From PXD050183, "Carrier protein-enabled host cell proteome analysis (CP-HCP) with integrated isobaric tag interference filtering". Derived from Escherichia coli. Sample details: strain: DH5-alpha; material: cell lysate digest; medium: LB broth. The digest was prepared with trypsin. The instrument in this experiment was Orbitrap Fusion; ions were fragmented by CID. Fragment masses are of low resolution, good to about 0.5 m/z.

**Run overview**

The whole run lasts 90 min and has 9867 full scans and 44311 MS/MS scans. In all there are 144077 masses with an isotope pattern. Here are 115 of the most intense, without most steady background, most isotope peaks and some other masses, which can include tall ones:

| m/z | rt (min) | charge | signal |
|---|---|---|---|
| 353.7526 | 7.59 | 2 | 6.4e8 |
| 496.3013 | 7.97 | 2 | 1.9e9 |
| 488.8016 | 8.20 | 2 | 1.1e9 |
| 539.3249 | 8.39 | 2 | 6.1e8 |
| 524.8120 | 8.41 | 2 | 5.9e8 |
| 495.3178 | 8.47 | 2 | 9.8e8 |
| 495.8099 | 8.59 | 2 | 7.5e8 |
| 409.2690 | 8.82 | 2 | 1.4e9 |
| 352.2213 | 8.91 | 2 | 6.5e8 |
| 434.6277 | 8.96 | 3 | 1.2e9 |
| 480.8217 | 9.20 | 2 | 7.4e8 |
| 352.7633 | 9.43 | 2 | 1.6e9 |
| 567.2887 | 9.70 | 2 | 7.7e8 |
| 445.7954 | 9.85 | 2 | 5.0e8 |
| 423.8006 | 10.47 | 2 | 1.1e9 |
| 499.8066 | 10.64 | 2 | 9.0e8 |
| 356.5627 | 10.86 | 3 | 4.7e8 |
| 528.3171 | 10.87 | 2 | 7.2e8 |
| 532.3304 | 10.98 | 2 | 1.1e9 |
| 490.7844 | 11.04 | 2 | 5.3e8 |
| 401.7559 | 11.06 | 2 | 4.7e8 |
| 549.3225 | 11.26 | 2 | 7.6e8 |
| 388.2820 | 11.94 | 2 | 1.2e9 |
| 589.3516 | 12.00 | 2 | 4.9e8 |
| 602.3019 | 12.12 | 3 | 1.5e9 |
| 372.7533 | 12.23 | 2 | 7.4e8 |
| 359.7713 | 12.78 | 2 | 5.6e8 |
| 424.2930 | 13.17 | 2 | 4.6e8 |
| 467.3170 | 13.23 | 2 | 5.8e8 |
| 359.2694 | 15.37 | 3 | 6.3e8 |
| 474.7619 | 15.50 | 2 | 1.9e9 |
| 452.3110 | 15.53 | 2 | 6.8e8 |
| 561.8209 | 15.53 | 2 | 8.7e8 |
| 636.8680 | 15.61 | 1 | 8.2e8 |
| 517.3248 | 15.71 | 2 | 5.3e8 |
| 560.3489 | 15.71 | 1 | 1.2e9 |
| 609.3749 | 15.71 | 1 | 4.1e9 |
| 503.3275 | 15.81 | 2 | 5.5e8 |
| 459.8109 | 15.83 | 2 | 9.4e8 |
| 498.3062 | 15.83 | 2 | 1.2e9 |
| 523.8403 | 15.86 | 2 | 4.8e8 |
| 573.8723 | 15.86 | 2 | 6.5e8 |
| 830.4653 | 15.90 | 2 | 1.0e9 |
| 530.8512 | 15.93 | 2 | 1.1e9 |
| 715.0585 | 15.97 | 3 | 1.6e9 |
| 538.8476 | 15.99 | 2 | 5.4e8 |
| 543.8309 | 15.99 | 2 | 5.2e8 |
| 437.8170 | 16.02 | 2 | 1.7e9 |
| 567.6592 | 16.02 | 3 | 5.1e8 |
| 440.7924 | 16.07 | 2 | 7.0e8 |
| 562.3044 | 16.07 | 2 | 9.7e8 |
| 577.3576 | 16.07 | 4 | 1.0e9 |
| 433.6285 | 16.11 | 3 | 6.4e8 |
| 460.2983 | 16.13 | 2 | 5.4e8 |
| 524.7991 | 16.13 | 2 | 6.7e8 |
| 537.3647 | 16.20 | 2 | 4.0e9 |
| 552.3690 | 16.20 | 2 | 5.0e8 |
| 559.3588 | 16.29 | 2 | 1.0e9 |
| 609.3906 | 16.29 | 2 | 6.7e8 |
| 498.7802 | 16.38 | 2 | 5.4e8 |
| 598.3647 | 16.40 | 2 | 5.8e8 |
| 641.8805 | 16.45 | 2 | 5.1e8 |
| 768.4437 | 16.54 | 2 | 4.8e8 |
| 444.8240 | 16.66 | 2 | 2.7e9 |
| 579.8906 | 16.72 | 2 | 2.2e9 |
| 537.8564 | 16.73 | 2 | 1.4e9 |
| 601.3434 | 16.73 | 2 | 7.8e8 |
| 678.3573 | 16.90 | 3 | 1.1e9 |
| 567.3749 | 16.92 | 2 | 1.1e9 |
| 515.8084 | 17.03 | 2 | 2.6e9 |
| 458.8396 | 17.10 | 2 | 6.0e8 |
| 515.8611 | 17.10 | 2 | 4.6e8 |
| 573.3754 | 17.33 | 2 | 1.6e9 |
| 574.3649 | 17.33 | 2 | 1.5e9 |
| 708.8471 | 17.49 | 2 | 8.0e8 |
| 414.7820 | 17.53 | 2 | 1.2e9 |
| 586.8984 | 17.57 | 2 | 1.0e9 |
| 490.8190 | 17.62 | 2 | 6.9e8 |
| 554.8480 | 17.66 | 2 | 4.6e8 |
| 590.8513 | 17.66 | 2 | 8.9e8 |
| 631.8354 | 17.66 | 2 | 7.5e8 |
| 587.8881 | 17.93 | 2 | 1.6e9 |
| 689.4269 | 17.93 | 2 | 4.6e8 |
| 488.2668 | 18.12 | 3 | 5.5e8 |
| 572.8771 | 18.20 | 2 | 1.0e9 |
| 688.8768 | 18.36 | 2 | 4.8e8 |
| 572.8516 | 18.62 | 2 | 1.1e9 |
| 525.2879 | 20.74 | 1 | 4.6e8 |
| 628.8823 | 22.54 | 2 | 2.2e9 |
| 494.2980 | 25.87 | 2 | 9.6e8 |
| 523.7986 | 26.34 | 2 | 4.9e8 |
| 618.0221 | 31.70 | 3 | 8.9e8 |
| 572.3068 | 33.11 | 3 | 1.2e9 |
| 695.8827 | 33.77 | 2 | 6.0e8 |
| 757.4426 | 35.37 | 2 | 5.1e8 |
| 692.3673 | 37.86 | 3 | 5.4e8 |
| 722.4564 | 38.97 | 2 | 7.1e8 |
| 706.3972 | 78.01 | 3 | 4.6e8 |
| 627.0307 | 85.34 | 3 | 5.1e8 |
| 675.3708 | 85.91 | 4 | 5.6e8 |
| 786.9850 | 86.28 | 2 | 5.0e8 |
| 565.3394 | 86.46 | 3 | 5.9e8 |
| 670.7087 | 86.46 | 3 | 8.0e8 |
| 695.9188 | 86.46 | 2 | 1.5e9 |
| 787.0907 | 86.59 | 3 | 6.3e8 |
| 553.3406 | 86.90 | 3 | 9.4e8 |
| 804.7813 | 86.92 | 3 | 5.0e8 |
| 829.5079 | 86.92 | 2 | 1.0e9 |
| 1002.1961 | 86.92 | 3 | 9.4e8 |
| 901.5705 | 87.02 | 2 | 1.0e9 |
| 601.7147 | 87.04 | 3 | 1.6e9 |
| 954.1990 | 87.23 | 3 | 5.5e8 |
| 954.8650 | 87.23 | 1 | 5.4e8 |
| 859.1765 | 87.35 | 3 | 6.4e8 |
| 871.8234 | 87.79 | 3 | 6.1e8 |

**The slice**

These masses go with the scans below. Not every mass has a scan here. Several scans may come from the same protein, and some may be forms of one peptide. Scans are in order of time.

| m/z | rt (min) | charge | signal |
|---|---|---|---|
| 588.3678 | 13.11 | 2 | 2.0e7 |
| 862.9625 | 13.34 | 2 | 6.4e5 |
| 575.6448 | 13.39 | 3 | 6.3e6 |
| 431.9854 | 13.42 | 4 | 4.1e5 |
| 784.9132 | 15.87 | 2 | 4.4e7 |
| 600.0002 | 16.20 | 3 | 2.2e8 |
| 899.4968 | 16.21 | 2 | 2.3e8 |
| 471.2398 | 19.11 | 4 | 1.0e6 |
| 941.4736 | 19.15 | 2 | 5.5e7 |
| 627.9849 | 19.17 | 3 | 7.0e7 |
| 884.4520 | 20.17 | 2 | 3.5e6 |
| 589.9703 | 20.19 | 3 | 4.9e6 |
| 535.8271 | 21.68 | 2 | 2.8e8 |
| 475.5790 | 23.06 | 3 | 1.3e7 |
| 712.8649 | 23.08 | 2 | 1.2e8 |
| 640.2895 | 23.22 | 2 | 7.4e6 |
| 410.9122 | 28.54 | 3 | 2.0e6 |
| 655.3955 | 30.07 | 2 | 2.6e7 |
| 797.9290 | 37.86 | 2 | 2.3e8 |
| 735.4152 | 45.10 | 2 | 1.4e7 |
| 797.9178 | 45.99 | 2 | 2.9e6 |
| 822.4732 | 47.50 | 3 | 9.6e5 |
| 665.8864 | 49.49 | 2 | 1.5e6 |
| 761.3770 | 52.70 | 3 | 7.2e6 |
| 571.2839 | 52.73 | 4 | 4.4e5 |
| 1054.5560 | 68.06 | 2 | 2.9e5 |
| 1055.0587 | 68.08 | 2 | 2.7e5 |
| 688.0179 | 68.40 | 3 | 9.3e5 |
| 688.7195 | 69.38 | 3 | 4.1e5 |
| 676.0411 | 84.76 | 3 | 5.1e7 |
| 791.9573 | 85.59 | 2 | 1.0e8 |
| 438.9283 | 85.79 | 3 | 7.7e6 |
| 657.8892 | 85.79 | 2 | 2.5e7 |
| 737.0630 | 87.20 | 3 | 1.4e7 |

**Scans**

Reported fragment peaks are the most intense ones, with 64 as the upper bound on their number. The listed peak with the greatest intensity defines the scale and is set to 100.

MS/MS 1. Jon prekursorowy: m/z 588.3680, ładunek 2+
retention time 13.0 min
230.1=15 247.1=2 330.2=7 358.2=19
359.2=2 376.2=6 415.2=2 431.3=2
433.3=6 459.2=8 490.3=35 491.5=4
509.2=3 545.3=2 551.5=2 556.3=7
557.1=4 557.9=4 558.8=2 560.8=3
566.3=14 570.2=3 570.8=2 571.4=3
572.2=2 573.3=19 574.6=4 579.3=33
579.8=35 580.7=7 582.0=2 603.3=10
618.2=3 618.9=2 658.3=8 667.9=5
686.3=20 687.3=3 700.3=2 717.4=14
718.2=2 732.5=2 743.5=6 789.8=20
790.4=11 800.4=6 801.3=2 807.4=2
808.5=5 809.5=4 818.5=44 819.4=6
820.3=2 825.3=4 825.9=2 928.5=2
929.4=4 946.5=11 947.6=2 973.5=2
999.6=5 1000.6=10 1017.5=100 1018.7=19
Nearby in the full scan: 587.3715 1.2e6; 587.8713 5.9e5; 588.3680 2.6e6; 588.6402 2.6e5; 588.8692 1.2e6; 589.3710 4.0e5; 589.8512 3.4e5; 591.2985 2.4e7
Potential peptides:
1. (tmt)-QTNIGGK(tmt) (99%)
Source protein: Glycerol kinase (glpK, P0A6F4)
What each peak is: a1 = 330.2 | b1 = 358.2 | y1 = 376.2 | y2-H2O = 415.2 | a2 = 431.3 | y2 = 433.3 | b2 = 459.2 | y3 = 490.3 | y3 iso1 = 491.5 | a3 = 545.3 | b3-NH3 = 556.3 | b3 = 573.3 | precursor-H2O^2 = 579.8 | y4 = 603.3 | b4 = 686.3 | b4 iso1 = 687.3 | y5 = 717.4 | y5 iso1 = 718.2 | b5 = 743.5 | y6 = 818.5 | y6 iso1 = 819.4

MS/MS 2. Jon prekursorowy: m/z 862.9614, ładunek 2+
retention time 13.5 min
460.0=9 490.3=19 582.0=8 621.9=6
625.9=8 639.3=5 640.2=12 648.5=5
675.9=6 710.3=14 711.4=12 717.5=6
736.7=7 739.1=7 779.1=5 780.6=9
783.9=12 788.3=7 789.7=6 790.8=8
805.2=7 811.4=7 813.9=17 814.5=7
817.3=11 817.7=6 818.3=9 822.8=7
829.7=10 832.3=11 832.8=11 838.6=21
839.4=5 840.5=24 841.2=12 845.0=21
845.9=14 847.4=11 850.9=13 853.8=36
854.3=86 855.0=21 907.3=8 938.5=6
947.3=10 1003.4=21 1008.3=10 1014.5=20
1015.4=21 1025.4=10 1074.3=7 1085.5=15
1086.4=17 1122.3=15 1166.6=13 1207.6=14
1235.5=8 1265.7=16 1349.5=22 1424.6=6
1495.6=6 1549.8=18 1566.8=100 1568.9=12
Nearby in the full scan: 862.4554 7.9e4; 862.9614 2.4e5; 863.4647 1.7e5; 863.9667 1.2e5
Against scan 1, this peptide measures about 549.19 Da heavier. Shared peaks include that scan's y3 and y5. Moved by the same mass: scan 1's b1 to 907.3 (b8 here), b2 to 1008.3 (b9 here), b3 to 1122.3 (b10 here), b4 to 1235.5 (b11 here).
Potential peptides:
1. RSSEVYGQTNIGGK(tmt) (99%)
Source protein: Glycerol kinase (glpK, P0A6F4)
What each peak is: b4 = 460.0 | y3 = 490.3 | y5 = 717.5 | precursor-H2O^2 = 854.3 | b8 = 907.3 | y8 = 1003.4 | b9 = 1008.3 | b10 = 1122.3 | y9 = 1166.6 | a11 = 1207.6 | b11 = 1235.5 | y10 = 1265.7 | b13 = 1349.5 | y13 = 1568.9

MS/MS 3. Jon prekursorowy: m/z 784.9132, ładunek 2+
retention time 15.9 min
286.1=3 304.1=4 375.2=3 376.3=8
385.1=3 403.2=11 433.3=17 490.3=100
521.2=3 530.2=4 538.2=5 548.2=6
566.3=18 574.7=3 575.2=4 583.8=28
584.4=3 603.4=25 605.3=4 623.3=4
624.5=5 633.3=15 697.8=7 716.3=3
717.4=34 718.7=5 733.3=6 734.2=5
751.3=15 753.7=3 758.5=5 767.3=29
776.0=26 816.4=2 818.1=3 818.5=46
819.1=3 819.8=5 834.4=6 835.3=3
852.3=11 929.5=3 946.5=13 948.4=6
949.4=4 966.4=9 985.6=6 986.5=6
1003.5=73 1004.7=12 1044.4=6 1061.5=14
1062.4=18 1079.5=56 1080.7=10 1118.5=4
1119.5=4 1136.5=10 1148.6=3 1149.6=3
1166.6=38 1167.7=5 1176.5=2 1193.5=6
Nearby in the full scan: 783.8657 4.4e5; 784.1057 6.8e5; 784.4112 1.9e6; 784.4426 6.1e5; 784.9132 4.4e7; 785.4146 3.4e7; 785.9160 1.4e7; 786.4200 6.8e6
Against scan 2, the neutral mass is about 156.10 Da lighter. Shared peaks include scan 2's y3, y5, y8 and y9. Shifted by that mass: that scan's b4 to 304.1 (b3 here), b8 to 751.3 (b7 here), b9 to 852.3 (b8 here), b10 to 966.4 (b9 here), b11 to 1079.5 (b10 here).
Potential peptides:
1. SSEVYGQTNIGGK(tmt) (99%)
Source protein: Glycerol kinase (glpK, P0A6F4)
What each peak is: b3-H2O = 286.1 | b3 = 304.1 | a4 = 375.2 | y1 = 376.3 | b4-H2O = 385.1 | b4 = 403.2 | y2 = 433.3 | y3 = 490.3 | a5 = 538.2 | b5-H2O = 548.2 | b5 = 566.3 | y9^2 = 583.8 | y4 = 603.4 | b6-H2O = 605.3 | b6 = 623.3 | y10^2 = 633.3 | y11^2 = 697.8 | y5 = 717.4 | b7-H2O = 733.3 | b7 = 751.3 | precursor-H2O^2 = 776.0 | y6 = 818.5 | b8-H2O = 834.4 | b8 = 852.3 | y7-NH3 = 929.5 | y7 = 946.5 | b9-H2O = 948.4 | b9 = 966.4 | y8-H2O = 985.6 | y8-NH3 = 986.5 | y8 = 1003.5 | y8 iso1 = 1004.7 | b10-H2O = 1061.5 | b10-NH3 = 1062.4 | b10 = 1079.5 | b11-H2O = 1118.5 | b11-NH3 = 1119.5 | b11 = 1136.5 | y9-H2O = 1148.6 | y9-NH3 = 1149.6 | y9 = 1166.6 | y9 iso1 = 1167.7 | b12-NH3 = 1176.5 | b12 = 1193.5

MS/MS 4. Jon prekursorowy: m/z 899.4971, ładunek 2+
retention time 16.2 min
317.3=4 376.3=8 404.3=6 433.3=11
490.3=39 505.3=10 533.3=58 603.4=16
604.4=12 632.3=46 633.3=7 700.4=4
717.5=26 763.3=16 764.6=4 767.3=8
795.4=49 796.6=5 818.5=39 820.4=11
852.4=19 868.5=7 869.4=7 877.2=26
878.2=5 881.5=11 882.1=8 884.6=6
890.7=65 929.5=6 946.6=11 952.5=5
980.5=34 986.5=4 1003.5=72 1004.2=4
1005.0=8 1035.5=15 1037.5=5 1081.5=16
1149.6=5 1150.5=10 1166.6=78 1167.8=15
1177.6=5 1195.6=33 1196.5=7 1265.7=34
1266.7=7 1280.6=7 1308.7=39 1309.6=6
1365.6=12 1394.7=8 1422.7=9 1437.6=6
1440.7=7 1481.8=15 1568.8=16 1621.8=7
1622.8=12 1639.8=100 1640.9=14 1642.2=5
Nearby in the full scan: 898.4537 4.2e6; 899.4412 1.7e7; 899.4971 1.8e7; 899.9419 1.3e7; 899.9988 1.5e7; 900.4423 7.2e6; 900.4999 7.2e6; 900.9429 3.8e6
Relative to scan 3, this peptide measures about 229.17 Da heavier. Shared peaks include that scan's y2, y3, y4, y5, y6, y7, y8 and y9. Shifted by that mass: scan 3's b3 to 533.3, b4 to 632.3, b5 to 795.4, b6 to 852.4, b7 to 980.5.
Potential peptides:
1. (tmt)-SSEVYGQTNIGGK(tmt) (99%)
Source protein: Glycerol kinase (glpK, P0A6F4)
What each peak is: b1 = 317.3 | b2 = 404.3 | y2 = 433.3 | y3 = 490.3 | a3 = 505.3 | b3 = 533.3 | y4 = 603.4 | b4 = 632.3 | y5-NH3 = 700.4 | y5 = 717.5 | a5 = 767.3 | b5 = 795.4 | y6 = 818.5 | b6 = 852.4 | precursor-H2O^2 = 890.7 | y7-NH3 = 929.5 | y7 = 946.6 | a7 = 952.5 | b7 = 980.5 | y8-NH3 = 986.5 | y8 = 1003.5 | b8 = 1081.5 | y9-NH3 = 1149.6 | y9 = 1166.6 | y9 iso1 = 1167.8 | b9-H2O = 1177.6 | b9 = 1195.6 | b9 iso1 = 1196.5 | y10 = 1265.7 | y10 iso1 = 1266.7 | a10 = 1280.6 | b10 = 1308.7 | b10 iso1 = 1309.6 | b11 = 1365.6 | y11 = 1394.7 | b12 = 1422.7 | y12 = 1481.8

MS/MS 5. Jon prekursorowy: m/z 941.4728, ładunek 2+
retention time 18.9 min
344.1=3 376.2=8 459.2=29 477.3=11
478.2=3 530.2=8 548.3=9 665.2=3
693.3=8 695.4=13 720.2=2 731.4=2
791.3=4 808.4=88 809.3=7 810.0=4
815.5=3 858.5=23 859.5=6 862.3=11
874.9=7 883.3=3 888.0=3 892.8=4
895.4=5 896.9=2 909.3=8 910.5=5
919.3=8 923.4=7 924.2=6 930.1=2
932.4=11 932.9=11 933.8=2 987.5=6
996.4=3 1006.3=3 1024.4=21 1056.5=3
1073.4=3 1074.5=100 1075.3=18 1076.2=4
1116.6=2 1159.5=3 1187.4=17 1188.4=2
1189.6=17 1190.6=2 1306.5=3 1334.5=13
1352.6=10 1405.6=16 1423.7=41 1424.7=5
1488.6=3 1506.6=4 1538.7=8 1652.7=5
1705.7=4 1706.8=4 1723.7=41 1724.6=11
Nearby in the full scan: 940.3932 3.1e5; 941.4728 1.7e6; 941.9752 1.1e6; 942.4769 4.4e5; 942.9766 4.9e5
Potential peptides:
1. (tmt)-NDAYDSEYFATK(tmt) (99%)
Source protein: Glycerol kinase (glpK, P0A6F4)
What each peak is: b1 = 344.1 | y1 = 376.2 | b2 = 459.2 | y2 = 477.3 | y2 iso1 = 478.2 | b3 = 530.2 | y3 = 548.3 | a4 = 665.2 | b4 = 693.3 | y4 = 695.4 | b5-NH3 = 791.3 | b5 = 808.4 | b5 iso1 = 809.3 | y5 = 858.5 | y5 iso1 = 859.5 | b6 = 895.4 | precursor-H2O^2 = 932.4 | y6 = 987.5 | a7 = 996.4 | b7-H2O = 1006.3 | b7 = 1024.4 | y7-H2O = 1056.5 | y7 = 1074.5 | y7 iso1 = 1075.3 | a8 = 1159.5 | b8 = 1187.4 | b8 iso1 = 1188.4 | y8 = 1189.6 | y8 iso1 = 1190.6 | a9 = 1306.5 | b9 = 1334.5 | y9 = 1352.6 | b10 = 1405.6 | y10 = 1423.7 | y10 iso1 = 1424.7 | b11-H2O = 1488.6 | b11 = 1506.6 | y11 = 1538.7

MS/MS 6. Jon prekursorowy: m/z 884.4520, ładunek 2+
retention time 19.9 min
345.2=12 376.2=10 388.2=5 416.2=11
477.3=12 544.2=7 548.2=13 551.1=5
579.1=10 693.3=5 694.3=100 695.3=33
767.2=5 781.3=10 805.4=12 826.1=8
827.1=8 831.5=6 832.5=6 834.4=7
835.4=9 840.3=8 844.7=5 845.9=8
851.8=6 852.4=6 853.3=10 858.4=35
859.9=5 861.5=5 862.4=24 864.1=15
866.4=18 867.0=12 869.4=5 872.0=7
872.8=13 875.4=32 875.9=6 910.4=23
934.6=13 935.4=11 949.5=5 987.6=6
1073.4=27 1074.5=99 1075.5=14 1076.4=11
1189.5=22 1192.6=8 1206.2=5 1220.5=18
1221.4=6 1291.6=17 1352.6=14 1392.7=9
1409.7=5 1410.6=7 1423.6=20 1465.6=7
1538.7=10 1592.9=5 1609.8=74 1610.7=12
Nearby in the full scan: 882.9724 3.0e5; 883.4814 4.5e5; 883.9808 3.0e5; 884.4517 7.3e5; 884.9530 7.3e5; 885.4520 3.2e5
Against scan 5, the neutral mass is about 114.04 Da lighter. The peaks in common include that scan's y2, y3, y5, y6, y7, y8, y9 and y10. Shifted by that mass: scan 5's b2 to 345.2 (b1 here), b3 to 416.2 (b2 here), b4 to 579.1 (b3 here), b5 to 694.3 (b4 here), b6 to 781.3 (b5 here).
Potential peptides:
1. (tmt)-DAYDSEYFATK(tmt) (99%)
Source protein: Glycerol kinase (glpK, P0A6F4)
What each peak is: b1 = 345.2 | y1 = 376.2 | a2 = 388.2 | b2 = 416.2 | y2 = 477.3 | y3 = 548.2 | a3 = 551.1 | b3 = 579.1 | b4 = 694.3 | b5 = 781.3 | y5 = 858.4 | precursor-H2O^2 = 875.4 | b6 = 910.4 | y6 = 987.6 | b7 = 1073.4 | y7 = 1074.5 | y7 iso1 = 1075.5 | y8 = 1189.5 | a8 = 1192.6 | b8 = 1220.5 | b8 iso1 = 1221.4 | b9 = 1291.6 | y9 = 1352.6 | b10 = 1392.7 | y10 = 1423.6

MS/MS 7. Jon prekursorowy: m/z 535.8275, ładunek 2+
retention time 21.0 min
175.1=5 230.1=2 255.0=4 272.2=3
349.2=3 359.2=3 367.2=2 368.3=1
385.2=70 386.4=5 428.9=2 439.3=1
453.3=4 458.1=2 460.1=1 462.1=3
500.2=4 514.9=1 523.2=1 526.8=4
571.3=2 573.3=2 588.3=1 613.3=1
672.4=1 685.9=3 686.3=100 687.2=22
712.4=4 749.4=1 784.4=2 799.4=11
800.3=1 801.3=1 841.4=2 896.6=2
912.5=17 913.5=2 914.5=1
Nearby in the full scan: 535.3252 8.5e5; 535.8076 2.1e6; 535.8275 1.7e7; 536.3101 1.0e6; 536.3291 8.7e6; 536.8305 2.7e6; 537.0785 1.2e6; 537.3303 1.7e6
Potential peptides:
1. (tmt)-EVLDIPR (99%)
Source protein: Glycerol kinase (glpK, P0A6F4)
What each peak is: y1 = 175.1 | y2-NH3 = 255.0 | y2 = 272.2 | b1 = 359.2 | y3 = 385.2 | y3 iso1 = 386.4 | b2 = 458.1 | y4 = 500.2 | precursor-H2O^2 = 526.8 | b3 = 571.3 | b4 = 686.3 | b4 iso1 = 687.2 | y6 = 712.4 | b5 = 799.4 | b5 iso1 = 800.3

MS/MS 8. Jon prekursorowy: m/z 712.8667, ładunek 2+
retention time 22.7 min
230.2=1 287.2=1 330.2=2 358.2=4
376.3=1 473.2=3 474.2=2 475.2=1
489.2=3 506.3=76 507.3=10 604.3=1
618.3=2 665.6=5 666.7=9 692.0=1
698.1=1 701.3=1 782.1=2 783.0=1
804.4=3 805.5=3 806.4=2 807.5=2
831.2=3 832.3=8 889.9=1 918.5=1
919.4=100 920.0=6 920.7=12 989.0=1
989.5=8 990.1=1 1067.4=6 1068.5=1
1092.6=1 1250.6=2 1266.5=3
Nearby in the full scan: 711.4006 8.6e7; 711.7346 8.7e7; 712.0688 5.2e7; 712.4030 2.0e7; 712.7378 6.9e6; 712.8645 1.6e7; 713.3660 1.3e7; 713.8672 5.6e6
Potential peptides:
1. (tmt)-GAPYWDPYAR (99%)
Source protein: Glycerol kinase (glpK, P0A6F4)
What each peak is: b1 = 287.2 | a2 = 330.2 | b2 = 358.2 | y4-NH3 = 489.2 | y4 = 506.3 | y4 iso1 = 507.3 | b5 = 804.4 | b6 = 919.4 | y8 = 1067.4 | y8 iso1 = 1068.5 | b9 = 1250.6

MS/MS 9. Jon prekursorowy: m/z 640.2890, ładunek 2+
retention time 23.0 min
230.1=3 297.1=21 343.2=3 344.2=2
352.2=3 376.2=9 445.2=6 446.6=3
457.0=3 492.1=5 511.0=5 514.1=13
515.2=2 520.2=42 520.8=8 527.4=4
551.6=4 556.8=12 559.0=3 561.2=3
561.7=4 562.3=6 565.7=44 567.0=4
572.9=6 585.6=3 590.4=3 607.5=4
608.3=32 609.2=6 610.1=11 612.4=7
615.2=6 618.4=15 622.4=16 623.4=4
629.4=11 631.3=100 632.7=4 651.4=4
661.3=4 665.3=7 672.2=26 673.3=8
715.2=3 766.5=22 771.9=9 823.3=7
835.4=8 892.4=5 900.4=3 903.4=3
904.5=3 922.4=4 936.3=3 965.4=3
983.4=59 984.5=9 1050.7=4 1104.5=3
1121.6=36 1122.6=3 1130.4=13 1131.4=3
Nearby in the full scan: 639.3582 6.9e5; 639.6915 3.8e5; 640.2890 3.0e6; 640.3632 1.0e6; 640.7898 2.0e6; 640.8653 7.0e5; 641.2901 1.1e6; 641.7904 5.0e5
Potential peptides:
1. (tmt)-NTYGTGC(cam)FM (99%)
Source protein: Glycerol kinase (glpK, P0A6F4)
What each peak is: y2 = 297.1 | b1 = 344.2 | b2 = 445.2 | y3 = 457.0 | y4 = 514.1 | y4 iso1 = 515.2 | b3-H2O = 590.4 | b3 = 608.3 | b3 iso1 = 609.2 | y5 = 615.2 | precursor-H2O^2 = 631.3 | b4 = 665.3 | y6 = 672.2 | y6 iso1 = 673.3 | b5 = 766.5 | b6 = 823.3 | y7 = 835.4 | y8 = 936.3 | b7-H2O = 965.4 | b7 = 983.4 | b7 iso1 = 984.5 | b8 = 1130.4 | b8 iso1 = 1131.4

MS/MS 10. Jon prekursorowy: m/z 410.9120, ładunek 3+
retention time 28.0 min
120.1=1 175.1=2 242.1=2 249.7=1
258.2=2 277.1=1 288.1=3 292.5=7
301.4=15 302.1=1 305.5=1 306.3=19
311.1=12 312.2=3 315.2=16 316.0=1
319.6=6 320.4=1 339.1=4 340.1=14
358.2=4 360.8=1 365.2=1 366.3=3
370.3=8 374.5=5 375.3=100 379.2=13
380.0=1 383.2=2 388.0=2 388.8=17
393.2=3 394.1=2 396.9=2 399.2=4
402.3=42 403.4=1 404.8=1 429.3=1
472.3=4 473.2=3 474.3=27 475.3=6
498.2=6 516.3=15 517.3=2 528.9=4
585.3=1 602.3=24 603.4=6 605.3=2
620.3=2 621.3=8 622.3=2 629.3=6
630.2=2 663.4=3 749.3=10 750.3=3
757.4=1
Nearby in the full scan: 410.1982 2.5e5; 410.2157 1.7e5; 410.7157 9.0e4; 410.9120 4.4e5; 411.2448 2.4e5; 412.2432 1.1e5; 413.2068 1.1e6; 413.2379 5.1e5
Potential peptides:
1. (tmt)-AGASIQWLR (99%)
Source protein: Glycerol kinase (glpK, P0A6F4)
What each peak is: y2 = 288.1 | b5-H2O^2 = 306.3 | b5^2 = 315.2 | b2-H2O = 340.1 | b6-H2O^2 = 370.3 | b6^2 = 379.2 | b7^2 = 472.3 | y3 = 474.3 | y3 iso1 = 475.3 | b4-H2O = 498.2 | b4 = 516.3 | b4 iso1 = 517.3 | b8^2 = 528.9 | y4 = 602.3 | y4 iso1 = 603.4 | b5 = 629.3 | b5 iso1 = 630.2 | b6 = 757.4

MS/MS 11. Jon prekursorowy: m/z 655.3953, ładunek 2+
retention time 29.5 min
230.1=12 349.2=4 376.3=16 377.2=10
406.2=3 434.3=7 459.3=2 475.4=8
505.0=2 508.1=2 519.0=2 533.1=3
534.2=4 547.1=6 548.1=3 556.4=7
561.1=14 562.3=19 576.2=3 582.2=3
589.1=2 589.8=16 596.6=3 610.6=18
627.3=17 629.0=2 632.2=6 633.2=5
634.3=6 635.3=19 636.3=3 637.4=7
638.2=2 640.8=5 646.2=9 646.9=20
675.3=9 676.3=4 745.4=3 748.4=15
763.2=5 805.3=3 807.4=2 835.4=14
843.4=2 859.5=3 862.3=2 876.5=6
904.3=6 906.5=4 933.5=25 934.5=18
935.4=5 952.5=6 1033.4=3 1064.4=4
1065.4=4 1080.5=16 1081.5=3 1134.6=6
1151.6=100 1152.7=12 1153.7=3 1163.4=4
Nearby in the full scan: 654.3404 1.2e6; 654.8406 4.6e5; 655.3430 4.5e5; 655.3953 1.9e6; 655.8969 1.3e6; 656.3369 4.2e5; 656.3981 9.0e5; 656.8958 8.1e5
Potential peptides:
1. (tmt)-FGQLC(cam)VK(tmt) (99%)
Source protein: Glycerol kinase (glpK, P0A6F4)
What each peak is: a1 = 349.2 | y1 = 376.3 | b1 = 377.2 | a2 = 406.2 | b2 = 434.3 | y2 = 475.4 | b3 = 562.3 | y3 = 635.3 | y3 iso1 = 636.3 | precursor-H2O^2 = 646.2 | b4 = 675.3 | b4 iso1 = 676.3 | y4 = 748.4 | a5 = 807.4 | b5 = 835.4 | y5-NH3 = 859.5 | y5 = 876.5 | a6 = 906.5 | y6 = 933.5 | b6 = 934.5 | b6 iso1 = 935.4

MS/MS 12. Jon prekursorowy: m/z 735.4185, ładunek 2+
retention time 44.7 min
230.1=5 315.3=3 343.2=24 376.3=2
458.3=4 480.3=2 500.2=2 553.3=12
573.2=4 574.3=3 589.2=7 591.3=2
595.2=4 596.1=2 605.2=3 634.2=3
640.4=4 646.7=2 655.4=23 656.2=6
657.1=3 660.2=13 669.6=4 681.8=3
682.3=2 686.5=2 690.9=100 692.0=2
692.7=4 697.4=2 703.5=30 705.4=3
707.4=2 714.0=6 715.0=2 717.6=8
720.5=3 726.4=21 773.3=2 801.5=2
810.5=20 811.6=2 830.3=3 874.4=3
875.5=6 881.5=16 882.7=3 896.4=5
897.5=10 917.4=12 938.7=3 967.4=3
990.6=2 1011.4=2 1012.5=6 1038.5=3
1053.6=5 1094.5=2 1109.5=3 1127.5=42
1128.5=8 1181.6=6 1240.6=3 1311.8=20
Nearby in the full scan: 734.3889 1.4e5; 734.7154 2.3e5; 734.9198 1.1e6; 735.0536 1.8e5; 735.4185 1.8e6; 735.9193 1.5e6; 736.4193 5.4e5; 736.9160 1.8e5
Potential peptides:
1. (tmt)-IPISGIAGDQQAA (99%)
Source protein: Glycerol kinase (glpK, P0A6F4)
What each peak is: a1 = 315.3 | b1 = 343.2 | b3 = 553.3 | y6 = 589.2 | b4 = 640.4 | y7 = 660.2 | b5 = 697.4 | precursor-H2O^2 = 726.4 | y8 = 773.3 | b6 = 810.5 | b6 iso1 = 811.6 | y9 = 830.3 | b7 = 881.5 | b7 iso1 = 882.7 | y10 = 917.4 | b8 = 938.7 | y11-H2O = 1012.5 | b9 = 1053.6 | y12-H2O = 1109.5 | y12 = 1127.5 | y12 iso1 = 1128.5 | b10 = 1181.6

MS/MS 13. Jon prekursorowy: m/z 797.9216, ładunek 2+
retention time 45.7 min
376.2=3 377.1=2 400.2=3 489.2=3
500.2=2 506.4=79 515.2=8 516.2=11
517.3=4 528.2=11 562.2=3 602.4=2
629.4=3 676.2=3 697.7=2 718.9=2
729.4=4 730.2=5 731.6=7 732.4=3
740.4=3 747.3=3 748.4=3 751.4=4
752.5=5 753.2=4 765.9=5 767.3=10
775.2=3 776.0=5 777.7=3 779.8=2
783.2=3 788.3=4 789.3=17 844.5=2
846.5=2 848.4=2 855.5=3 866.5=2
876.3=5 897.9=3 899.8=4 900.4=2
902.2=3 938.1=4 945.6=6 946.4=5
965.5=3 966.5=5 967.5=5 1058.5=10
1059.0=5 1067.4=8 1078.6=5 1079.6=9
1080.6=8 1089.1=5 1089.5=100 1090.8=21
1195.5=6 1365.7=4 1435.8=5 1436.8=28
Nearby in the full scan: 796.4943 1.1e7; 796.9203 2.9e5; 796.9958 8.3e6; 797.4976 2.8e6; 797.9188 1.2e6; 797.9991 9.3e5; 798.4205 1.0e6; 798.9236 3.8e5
Potential peptides: no confident match

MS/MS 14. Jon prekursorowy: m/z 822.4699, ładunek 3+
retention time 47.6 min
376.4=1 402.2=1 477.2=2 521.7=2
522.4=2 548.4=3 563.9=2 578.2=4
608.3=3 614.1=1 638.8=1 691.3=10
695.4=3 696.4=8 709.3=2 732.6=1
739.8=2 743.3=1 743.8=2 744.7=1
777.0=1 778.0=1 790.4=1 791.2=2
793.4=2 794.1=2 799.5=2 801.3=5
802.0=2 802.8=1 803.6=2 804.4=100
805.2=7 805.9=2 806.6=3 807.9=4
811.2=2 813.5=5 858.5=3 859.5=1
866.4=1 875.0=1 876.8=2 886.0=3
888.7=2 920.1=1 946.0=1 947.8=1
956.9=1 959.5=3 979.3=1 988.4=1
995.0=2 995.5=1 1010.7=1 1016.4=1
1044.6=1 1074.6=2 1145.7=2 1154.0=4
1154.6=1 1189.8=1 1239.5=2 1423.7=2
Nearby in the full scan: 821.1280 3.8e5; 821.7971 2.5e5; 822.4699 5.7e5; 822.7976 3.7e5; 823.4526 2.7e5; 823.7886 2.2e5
Relative to scan 5, the neutral mass is about 583.46 Da heavier. The peaks in common include that scan's y2, y3, y4, y5 and y7.
Potential peptides:
1. (tmt)-K(tmt)LINDAYDSEYFATK(tmt) (90%)
Source protein: Glycerol kinase (glpK, P0A6F4)
What each peak is: y2 = 477.2 | b5^2 = 521.7 | y3 = 548.4 | y4 = 695.4 | b8^2 = 696.4 | b9^2 = 739.8 | b10^2 = 804.4 | b3 = 813.5 | y5 = 858.5 | y5 iso1 = 859.5 | b11^2 = 886.0 | b12^2 = 959.5 | b13^2 = 995.0 | y7 = 1074.6

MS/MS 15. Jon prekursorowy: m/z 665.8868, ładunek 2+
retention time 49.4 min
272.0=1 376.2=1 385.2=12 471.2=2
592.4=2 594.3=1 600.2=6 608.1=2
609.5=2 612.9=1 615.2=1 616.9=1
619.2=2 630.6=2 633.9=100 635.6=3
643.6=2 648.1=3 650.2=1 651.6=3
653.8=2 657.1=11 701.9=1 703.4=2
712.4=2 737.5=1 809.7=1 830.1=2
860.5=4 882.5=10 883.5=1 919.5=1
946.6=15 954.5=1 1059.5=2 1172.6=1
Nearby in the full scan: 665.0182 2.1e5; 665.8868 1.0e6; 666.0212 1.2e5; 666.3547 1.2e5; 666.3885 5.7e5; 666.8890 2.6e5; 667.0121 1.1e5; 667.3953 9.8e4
Relative to scan 7, this peptide measures about 260.12 Da heavier. Shared peaks include scan 7's y3. Shifted by that mass: scan 7's b4 to 946.6 (b6 here), b5 to 1059.5 (b7 here).
Potential peptides:
1. (tmt)-M(ox)LEVLDIPR (98%)
Source protein: Glycerol kinase (glpK, P0A6F4)
What each peak is: y3 = 385.2 | precursor-H2O^2 = 657.1 | b6 = 946.6 | b7 = 1059.5

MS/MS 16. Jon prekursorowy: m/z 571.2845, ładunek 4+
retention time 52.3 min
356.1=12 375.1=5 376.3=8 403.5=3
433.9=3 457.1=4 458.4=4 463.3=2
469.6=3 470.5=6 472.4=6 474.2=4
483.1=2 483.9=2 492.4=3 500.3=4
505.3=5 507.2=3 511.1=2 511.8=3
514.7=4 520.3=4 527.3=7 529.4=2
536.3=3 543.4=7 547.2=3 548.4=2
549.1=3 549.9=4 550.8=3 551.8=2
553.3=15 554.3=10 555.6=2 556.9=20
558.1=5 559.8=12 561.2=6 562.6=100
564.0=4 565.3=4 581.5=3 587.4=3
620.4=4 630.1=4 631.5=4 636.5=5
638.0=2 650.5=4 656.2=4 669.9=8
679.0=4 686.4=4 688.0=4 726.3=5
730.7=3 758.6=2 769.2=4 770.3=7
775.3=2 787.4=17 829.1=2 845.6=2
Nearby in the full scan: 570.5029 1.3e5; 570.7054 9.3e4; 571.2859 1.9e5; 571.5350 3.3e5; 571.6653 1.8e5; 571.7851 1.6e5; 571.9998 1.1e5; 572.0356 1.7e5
Potential peptides:
1. (tmt)-NTYGTGC(cam)FMLMNTGEK(tmt) (90%)
Source protein: Glycerol kinase (glpK, P0A6F4)
What each peak is: y1 = 376.3 | y2 = 505.3 | b8-H2O^2 = 556.9 | y3 = 562.6

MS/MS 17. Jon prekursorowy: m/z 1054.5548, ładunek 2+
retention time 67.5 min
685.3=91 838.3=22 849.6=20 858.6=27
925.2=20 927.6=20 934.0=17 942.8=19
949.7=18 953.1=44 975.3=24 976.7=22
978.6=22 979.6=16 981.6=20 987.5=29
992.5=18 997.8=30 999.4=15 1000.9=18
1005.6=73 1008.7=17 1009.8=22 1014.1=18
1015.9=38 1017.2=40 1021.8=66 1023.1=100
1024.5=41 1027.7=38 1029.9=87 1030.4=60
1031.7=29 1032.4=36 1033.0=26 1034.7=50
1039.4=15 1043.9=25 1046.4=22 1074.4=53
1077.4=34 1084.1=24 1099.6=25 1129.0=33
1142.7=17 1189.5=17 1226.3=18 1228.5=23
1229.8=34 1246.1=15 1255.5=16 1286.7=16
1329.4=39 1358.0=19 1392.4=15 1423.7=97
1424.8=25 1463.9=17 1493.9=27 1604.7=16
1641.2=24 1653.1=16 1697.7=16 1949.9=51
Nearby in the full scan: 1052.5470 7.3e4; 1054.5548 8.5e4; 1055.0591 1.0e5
Relative to scan 5, the neutral mass is about 226.16 Da heavier. The peaks in common include scan 5's y5, y6, y7, y8 and y10. Shifted by that mass: that scan's b2 to 685.3 (b4 here), b5 to 1034.7 (b7 here).
Potential peptides:
1. (tmt)-LINDAYDSEYFATK(tmt) (90%)
Source protein: Glycerol kinase (glpK, P0A6F4)
What each peak is: b4 = 685.3 | y5 = 858.6 | y6 = 987.5 | b7 = 1034.7 | y7 = 1074.4 | y8 = 1189.5 | y10 = 1423.7 | y10 iso1 = 1424.8

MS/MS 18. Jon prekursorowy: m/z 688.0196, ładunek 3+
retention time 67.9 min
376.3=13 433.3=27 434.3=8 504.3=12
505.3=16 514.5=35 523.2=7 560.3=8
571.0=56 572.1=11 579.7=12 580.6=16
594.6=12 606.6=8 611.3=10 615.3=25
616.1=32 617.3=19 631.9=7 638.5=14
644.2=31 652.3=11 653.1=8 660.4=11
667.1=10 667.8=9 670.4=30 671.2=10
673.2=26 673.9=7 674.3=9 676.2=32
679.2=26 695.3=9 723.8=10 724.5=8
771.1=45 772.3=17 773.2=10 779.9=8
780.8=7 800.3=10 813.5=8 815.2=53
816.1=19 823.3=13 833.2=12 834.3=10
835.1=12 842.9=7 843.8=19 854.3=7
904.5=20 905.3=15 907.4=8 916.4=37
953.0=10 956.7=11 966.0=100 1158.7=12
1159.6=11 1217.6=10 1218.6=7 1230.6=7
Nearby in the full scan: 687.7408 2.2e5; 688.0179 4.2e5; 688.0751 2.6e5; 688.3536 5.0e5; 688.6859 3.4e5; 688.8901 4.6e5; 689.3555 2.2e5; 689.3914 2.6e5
Potential peptides:
1. (tmt)-SENGLLTTIAC(cam)GPTGEVN (90%)
Source protein: Glycerol kinase (glpK, P0A6F4)
What each peak is: b3 = 560.3 | b9-H2O^2 = 571.0 | b9^2 = 579.7 | b10-H2O^2 = 606.6 | b10^2 = 615.3 | y6 = 616.1 | y7 = 673.2 | b11^2 = 695.3 | b12^2 = 723.8 | b14^2 = 823.3 | y8 = 833.2 | y9 = 904.5 | b16^2 = 916.4 | b17-H2O^2 = 956.7 | b17^2 = 966.0 | b9 = 1158.7

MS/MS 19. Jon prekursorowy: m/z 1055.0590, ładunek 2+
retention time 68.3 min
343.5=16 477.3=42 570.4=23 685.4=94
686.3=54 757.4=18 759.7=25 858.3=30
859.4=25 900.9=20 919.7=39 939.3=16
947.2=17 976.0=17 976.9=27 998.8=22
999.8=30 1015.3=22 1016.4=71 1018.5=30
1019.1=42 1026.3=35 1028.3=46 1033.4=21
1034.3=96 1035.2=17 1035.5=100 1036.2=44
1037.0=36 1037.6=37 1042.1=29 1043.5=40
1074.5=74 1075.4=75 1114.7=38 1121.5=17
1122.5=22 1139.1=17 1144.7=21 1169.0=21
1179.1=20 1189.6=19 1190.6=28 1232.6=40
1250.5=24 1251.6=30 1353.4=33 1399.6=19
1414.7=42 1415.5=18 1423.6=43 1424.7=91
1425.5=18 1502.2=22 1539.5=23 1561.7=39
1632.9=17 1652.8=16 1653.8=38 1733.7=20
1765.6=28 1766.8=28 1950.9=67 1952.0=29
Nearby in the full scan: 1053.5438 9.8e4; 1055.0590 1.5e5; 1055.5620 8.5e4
Potential peptides: not identified

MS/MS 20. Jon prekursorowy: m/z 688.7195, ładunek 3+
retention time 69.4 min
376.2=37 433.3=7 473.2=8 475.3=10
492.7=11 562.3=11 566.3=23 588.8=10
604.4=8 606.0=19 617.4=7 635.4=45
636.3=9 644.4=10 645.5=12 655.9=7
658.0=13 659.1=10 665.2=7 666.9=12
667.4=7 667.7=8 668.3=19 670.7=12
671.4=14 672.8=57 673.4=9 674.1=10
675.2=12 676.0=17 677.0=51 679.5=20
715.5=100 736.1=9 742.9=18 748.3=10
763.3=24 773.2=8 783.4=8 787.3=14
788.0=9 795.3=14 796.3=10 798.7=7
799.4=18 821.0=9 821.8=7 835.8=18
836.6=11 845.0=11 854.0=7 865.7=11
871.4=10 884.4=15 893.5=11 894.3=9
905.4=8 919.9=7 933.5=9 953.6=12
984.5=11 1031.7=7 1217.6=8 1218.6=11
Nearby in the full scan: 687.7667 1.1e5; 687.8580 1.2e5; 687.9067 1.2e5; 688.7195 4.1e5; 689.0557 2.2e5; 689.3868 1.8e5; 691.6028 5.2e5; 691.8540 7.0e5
Relative to scan 11, the neutral mass is about 754.36 Da heavier. Recurring here: that scan's y1, y2, y3, y4 and y6.
Potential peptides:
1. (tmt)-AGDQQAALFGQLC(cam)VK(tmt) (99%)
Source protein: Glycerol kinase (glpK, P0A6F4)
What each peak is: y1 = 376.2 | b3 = 473.2 | y2 = 475.3 | b8^2 = 492.7 | b9^2 = 566.3 | y3-H2O = 617.4 | y3 = 635.4 | y3 iso1 = 636.3 | y10^2 = 668.3 | b12^2 = 715.5 | y4 = 748.3 | b6-NH3 = 783.4 | b13^2 = 795.3 | b14^2 or y13-H2O^2 = 845.0 | y13^2 = 854.0 | b7 = 871.4 | y6 = 933.5 | b8 = 984.5

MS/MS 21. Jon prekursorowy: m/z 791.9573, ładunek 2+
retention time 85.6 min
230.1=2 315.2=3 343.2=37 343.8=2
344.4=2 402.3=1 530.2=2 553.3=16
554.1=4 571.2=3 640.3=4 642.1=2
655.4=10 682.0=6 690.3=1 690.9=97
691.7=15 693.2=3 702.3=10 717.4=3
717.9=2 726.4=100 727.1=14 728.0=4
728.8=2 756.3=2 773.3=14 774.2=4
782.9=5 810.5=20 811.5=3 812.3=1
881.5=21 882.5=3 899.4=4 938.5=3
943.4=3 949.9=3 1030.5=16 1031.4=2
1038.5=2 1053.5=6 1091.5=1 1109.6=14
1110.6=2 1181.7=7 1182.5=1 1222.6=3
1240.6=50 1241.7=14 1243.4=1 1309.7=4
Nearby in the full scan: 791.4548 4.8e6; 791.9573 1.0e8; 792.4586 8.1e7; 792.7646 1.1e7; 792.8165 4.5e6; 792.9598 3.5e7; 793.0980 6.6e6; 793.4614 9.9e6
Relative to scan 12, the neutral mass is about 113.08 Da heavier. Shared peaks include scan 12's b1, b3, b4, b6, b7, b8, b9 and b10. Shifted by that mass: scan 12's y6 to 702.3 (y7 here), y7 to 773.3 (y8 here), y9 to 943.4 (y10 here), y10 to 1030.5 (y11 here), y12 to 1240.6 (y13 here).
Potential peptides:
1. (tmt)-IPISGIAGDQQAAL (99%)
Source protein: Glycerol kinase (glpK, P0A6F4)
What each peak is: a1 = 315.2 | b1 = 343.2 | y4 = 402.3 | y5 = 530.2 | b3 = 553.3 | b4 = 640.3 | y7 = 702.3 | y8-NH3 = 756.3 | y8 = 773.3 | y8 iso1 = 774.2 | precursor-H2O^2 = 782.9 | b6 = 810.5 | b6 iso1 = 811.5 | b7 = 881.5 | b7 iso1 = 882.5 | b8 = 938.5 | y10 = 943.4 | y11 = 1030.5 | y11 iso1 = 1031.4 | b9 = 1053.5 | b10 = 1181.7 | b10 iso1 = 1182.5 | y13-H2O = 1222.6 | y13 = 1240.6 | y13 iso1 = 1241.7 | b11 = 1309.7

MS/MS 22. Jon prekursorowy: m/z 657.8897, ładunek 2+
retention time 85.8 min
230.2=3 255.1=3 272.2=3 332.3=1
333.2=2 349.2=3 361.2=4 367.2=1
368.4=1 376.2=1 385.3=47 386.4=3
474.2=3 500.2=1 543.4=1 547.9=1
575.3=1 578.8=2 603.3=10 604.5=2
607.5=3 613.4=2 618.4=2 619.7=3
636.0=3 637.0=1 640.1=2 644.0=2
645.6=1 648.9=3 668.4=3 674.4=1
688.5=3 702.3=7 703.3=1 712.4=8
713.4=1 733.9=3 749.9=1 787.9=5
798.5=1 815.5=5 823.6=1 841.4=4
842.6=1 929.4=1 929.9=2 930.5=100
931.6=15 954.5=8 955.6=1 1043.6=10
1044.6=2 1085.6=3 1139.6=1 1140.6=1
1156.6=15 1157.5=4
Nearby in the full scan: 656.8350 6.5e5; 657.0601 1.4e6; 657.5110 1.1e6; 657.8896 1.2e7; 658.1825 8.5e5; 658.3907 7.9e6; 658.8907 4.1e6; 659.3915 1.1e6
Compared with scan 15, the neutral mass is about 15.99 Da lighter. Shared peaks include scan 15's y3. Moved by the same mass: that scan's b6 to 930.5, b7 to 1043.6.
Potential peptides:
1. (tmt)-MLEVLDIPR (99%)
Source protein: Glycerol kinase (glpK, P0A6F4)
What each peak is: y2-NH3 = 255.1 | y2 = 272.2 | b1 = 361.2 | y3 = 385.3 | y3 iso1 = 386.4 | b2 = 474.2 | b3 = 603.3 | b3 iso1 = 604.5 | y5 = 613.4 | precursor-H2O^2 = 648.9 | b4 = 702.3 | b4 iso1 = 703.3 | y6 = 712.4 | y6 iso1 = 713.4 | b5 = 815.5 | y7 = 841.4 | y7 iso1 = 842.6 | b6 = 930.5 | b6 iso1 = 931.6 | y8 = 954.5 | y8 iso1 = 955.6 | b7 = 1043.6 | b7 iso1 = 1044.6

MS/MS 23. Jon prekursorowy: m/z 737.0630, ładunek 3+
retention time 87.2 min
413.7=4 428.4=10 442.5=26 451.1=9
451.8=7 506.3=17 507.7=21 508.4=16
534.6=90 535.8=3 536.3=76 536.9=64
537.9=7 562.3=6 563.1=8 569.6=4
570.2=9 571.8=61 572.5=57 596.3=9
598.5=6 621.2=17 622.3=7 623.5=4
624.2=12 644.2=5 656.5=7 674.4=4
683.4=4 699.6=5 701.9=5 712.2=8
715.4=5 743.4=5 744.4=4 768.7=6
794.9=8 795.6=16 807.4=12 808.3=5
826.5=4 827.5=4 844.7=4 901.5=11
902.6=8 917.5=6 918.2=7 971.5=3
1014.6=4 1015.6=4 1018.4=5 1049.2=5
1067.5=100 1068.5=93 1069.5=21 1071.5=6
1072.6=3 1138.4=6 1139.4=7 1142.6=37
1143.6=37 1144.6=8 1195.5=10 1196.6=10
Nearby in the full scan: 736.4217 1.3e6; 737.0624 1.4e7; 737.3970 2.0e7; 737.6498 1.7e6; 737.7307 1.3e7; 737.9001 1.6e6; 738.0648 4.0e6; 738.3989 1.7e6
Compared with scan 8, the neutral mass is about 784.45 Da heavier. The peaks in common include that scan's y4 and y8. Moved by the same mass: that scan's b1 to 1071.5 (b9 here), b2 to 1142.6 (b10 here).
Potential peptides:
1. (tmt)-VVPAFTGLGAPYWDPYAR (99%)
Source protein: Glycerol kinase (glpK, P0A6F4)
What each peak is: b2 = 428.4 | y4 = 506.3 | b9^2 = 536.3 | y9^2 = 570.2 | b10^2 = 571.8 | b4 = 596.3 | y10^2 = 598.5 | y5 = 621.2 | y5 iso1 = 622.3 | y12^2 = 683.4 | b12^2 = 701.9 | b5 = 743.4 | b13^2 = 794.9 | y6 = 807.4 | y6 iso1 = 808.3 | b6-H2O = 826.5 | b7 = 901.5 | b7 iso1 = 902.6 | b8 = 1014.6 | b8 iso1 = 1015.6 | y8 = 1067.5 | b9 = 1071.5 | b9 iso1 = 1072.6 | y9 = 1138.4 | b10 = 1142.6 | y10 = 1195.5

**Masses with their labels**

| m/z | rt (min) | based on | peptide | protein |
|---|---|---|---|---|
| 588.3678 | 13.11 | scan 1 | (tmt)-QTNIGGK(tmt) | glpK |
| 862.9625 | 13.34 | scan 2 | RSSEVYGQTNIGGK(tmt) | glpK |
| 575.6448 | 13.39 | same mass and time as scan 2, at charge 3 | RSSEVYGQTNIGGK(tmt) | glpK |
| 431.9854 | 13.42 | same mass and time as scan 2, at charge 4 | RSSEVYGQTNIGGK(tmt) | glpK |
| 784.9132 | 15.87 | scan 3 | SSEVYGQTNIGGK(tmt) | glpK |
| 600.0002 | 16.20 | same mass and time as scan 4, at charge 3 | (tmt)-SSEVYGQTNIGGK(tmt) | glpK |
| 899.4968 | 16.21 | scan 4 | (tmt)-SSEVYGQTNIGGK(tmt) | glpK |
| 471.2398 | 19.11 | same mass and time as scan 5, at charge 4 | (tmt)-NDAYDSEYFATK(tmt) | glpK |
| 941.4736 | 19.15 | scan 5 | (tmt)-NDAYDSEYFATK(tmt) | glpK |
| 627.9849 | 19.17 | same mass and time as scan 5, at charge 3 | (tmt)-NDAYDSEYFATK(tmt) | glpK |
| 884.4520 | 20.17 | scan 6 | (tmt)-DAYDSEYFATK(tmt) | glpK |
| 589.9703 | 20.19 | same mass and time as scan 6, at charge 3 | (tmt)-DAYDSEYFATK(tmt) | glpK |
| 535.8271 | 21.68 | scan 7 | (tmt)-EVLDIPR | glpK |
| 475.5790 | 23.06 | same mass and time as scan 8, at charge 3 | (tmt)-GAPYWDPYAR | glpK |
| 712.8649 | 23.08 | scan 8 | (tmt)-GAPYWDPYAR | glpK |
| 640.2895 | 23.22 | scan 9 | (tmt)-NTYGTGC(cam)FM | glpK |
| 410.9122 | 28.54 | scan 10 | (tmt)-AGASIQWLR | glpK |
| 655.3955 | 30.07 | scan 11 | (tmt)-FGQLC(cam)VK(tmt) | glpK |
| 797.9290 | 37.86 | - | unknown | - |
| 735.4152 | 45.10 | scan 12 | (tmt)-IPISGIAGDQQAA | glpK |
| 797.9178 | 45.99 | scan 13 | unknown | - |
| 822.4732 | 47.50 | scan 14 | (tmt)-K(tmt)LINDAYDSEYFATK(tmt) | glpK |
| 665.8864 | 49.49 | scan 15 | (tmt)-M(ox)LEVLDIPR | glpK |
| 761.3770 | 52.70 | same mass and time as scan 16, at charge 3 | (tmt)-NTYGTGC(cam)FMLMNTGEK(tmt) | glpK |
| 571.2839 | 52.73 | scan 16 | (tmt)-NTYGTGC(cam)FMLMNTGEK(tmt) | glpK |
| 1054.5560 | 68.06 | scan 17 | (tmt)-LINDAYDSEYFATK(tmt) | glpK |
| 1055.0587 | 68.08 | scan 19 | unknown | - |
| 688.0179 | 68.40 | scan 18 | (tmt)-SENGLLTTIAC(cam)GPTGEVN | glpK |
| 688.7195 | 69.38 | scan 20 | (tmt)-AGDQQAALFGQLC(cam)VK(tmt) | glpK |
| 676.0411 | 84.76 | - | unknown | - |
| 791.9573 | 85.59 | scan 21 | (tmt)-IPISGIAGDQQAAL | glpK |
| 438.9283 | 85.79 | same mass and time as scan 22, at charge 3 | (tmt)-MLEVLDIPR | glpK |
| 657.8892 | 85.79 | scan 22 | (tmt)-MLEVLDIPR | glpK |
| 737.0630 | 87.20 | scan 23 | (tmt)-VVPAFTGLGAPYWDPYAR | glpK |

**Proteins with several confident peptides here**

- Scans 1, 2, 3, 4, 5, 6, 7, 8, 9, 10, 11, 12, 14, 15, 16, 17, 18, 20, 21, 22 and 23: 19 peptides of Glycerol kinase (glpK, P0A6F4). These scans cover residues 204-212, 220-233, 238-258, 264-279, 283-300, 310-318, 322-336 and 345-362 of its 502 residues.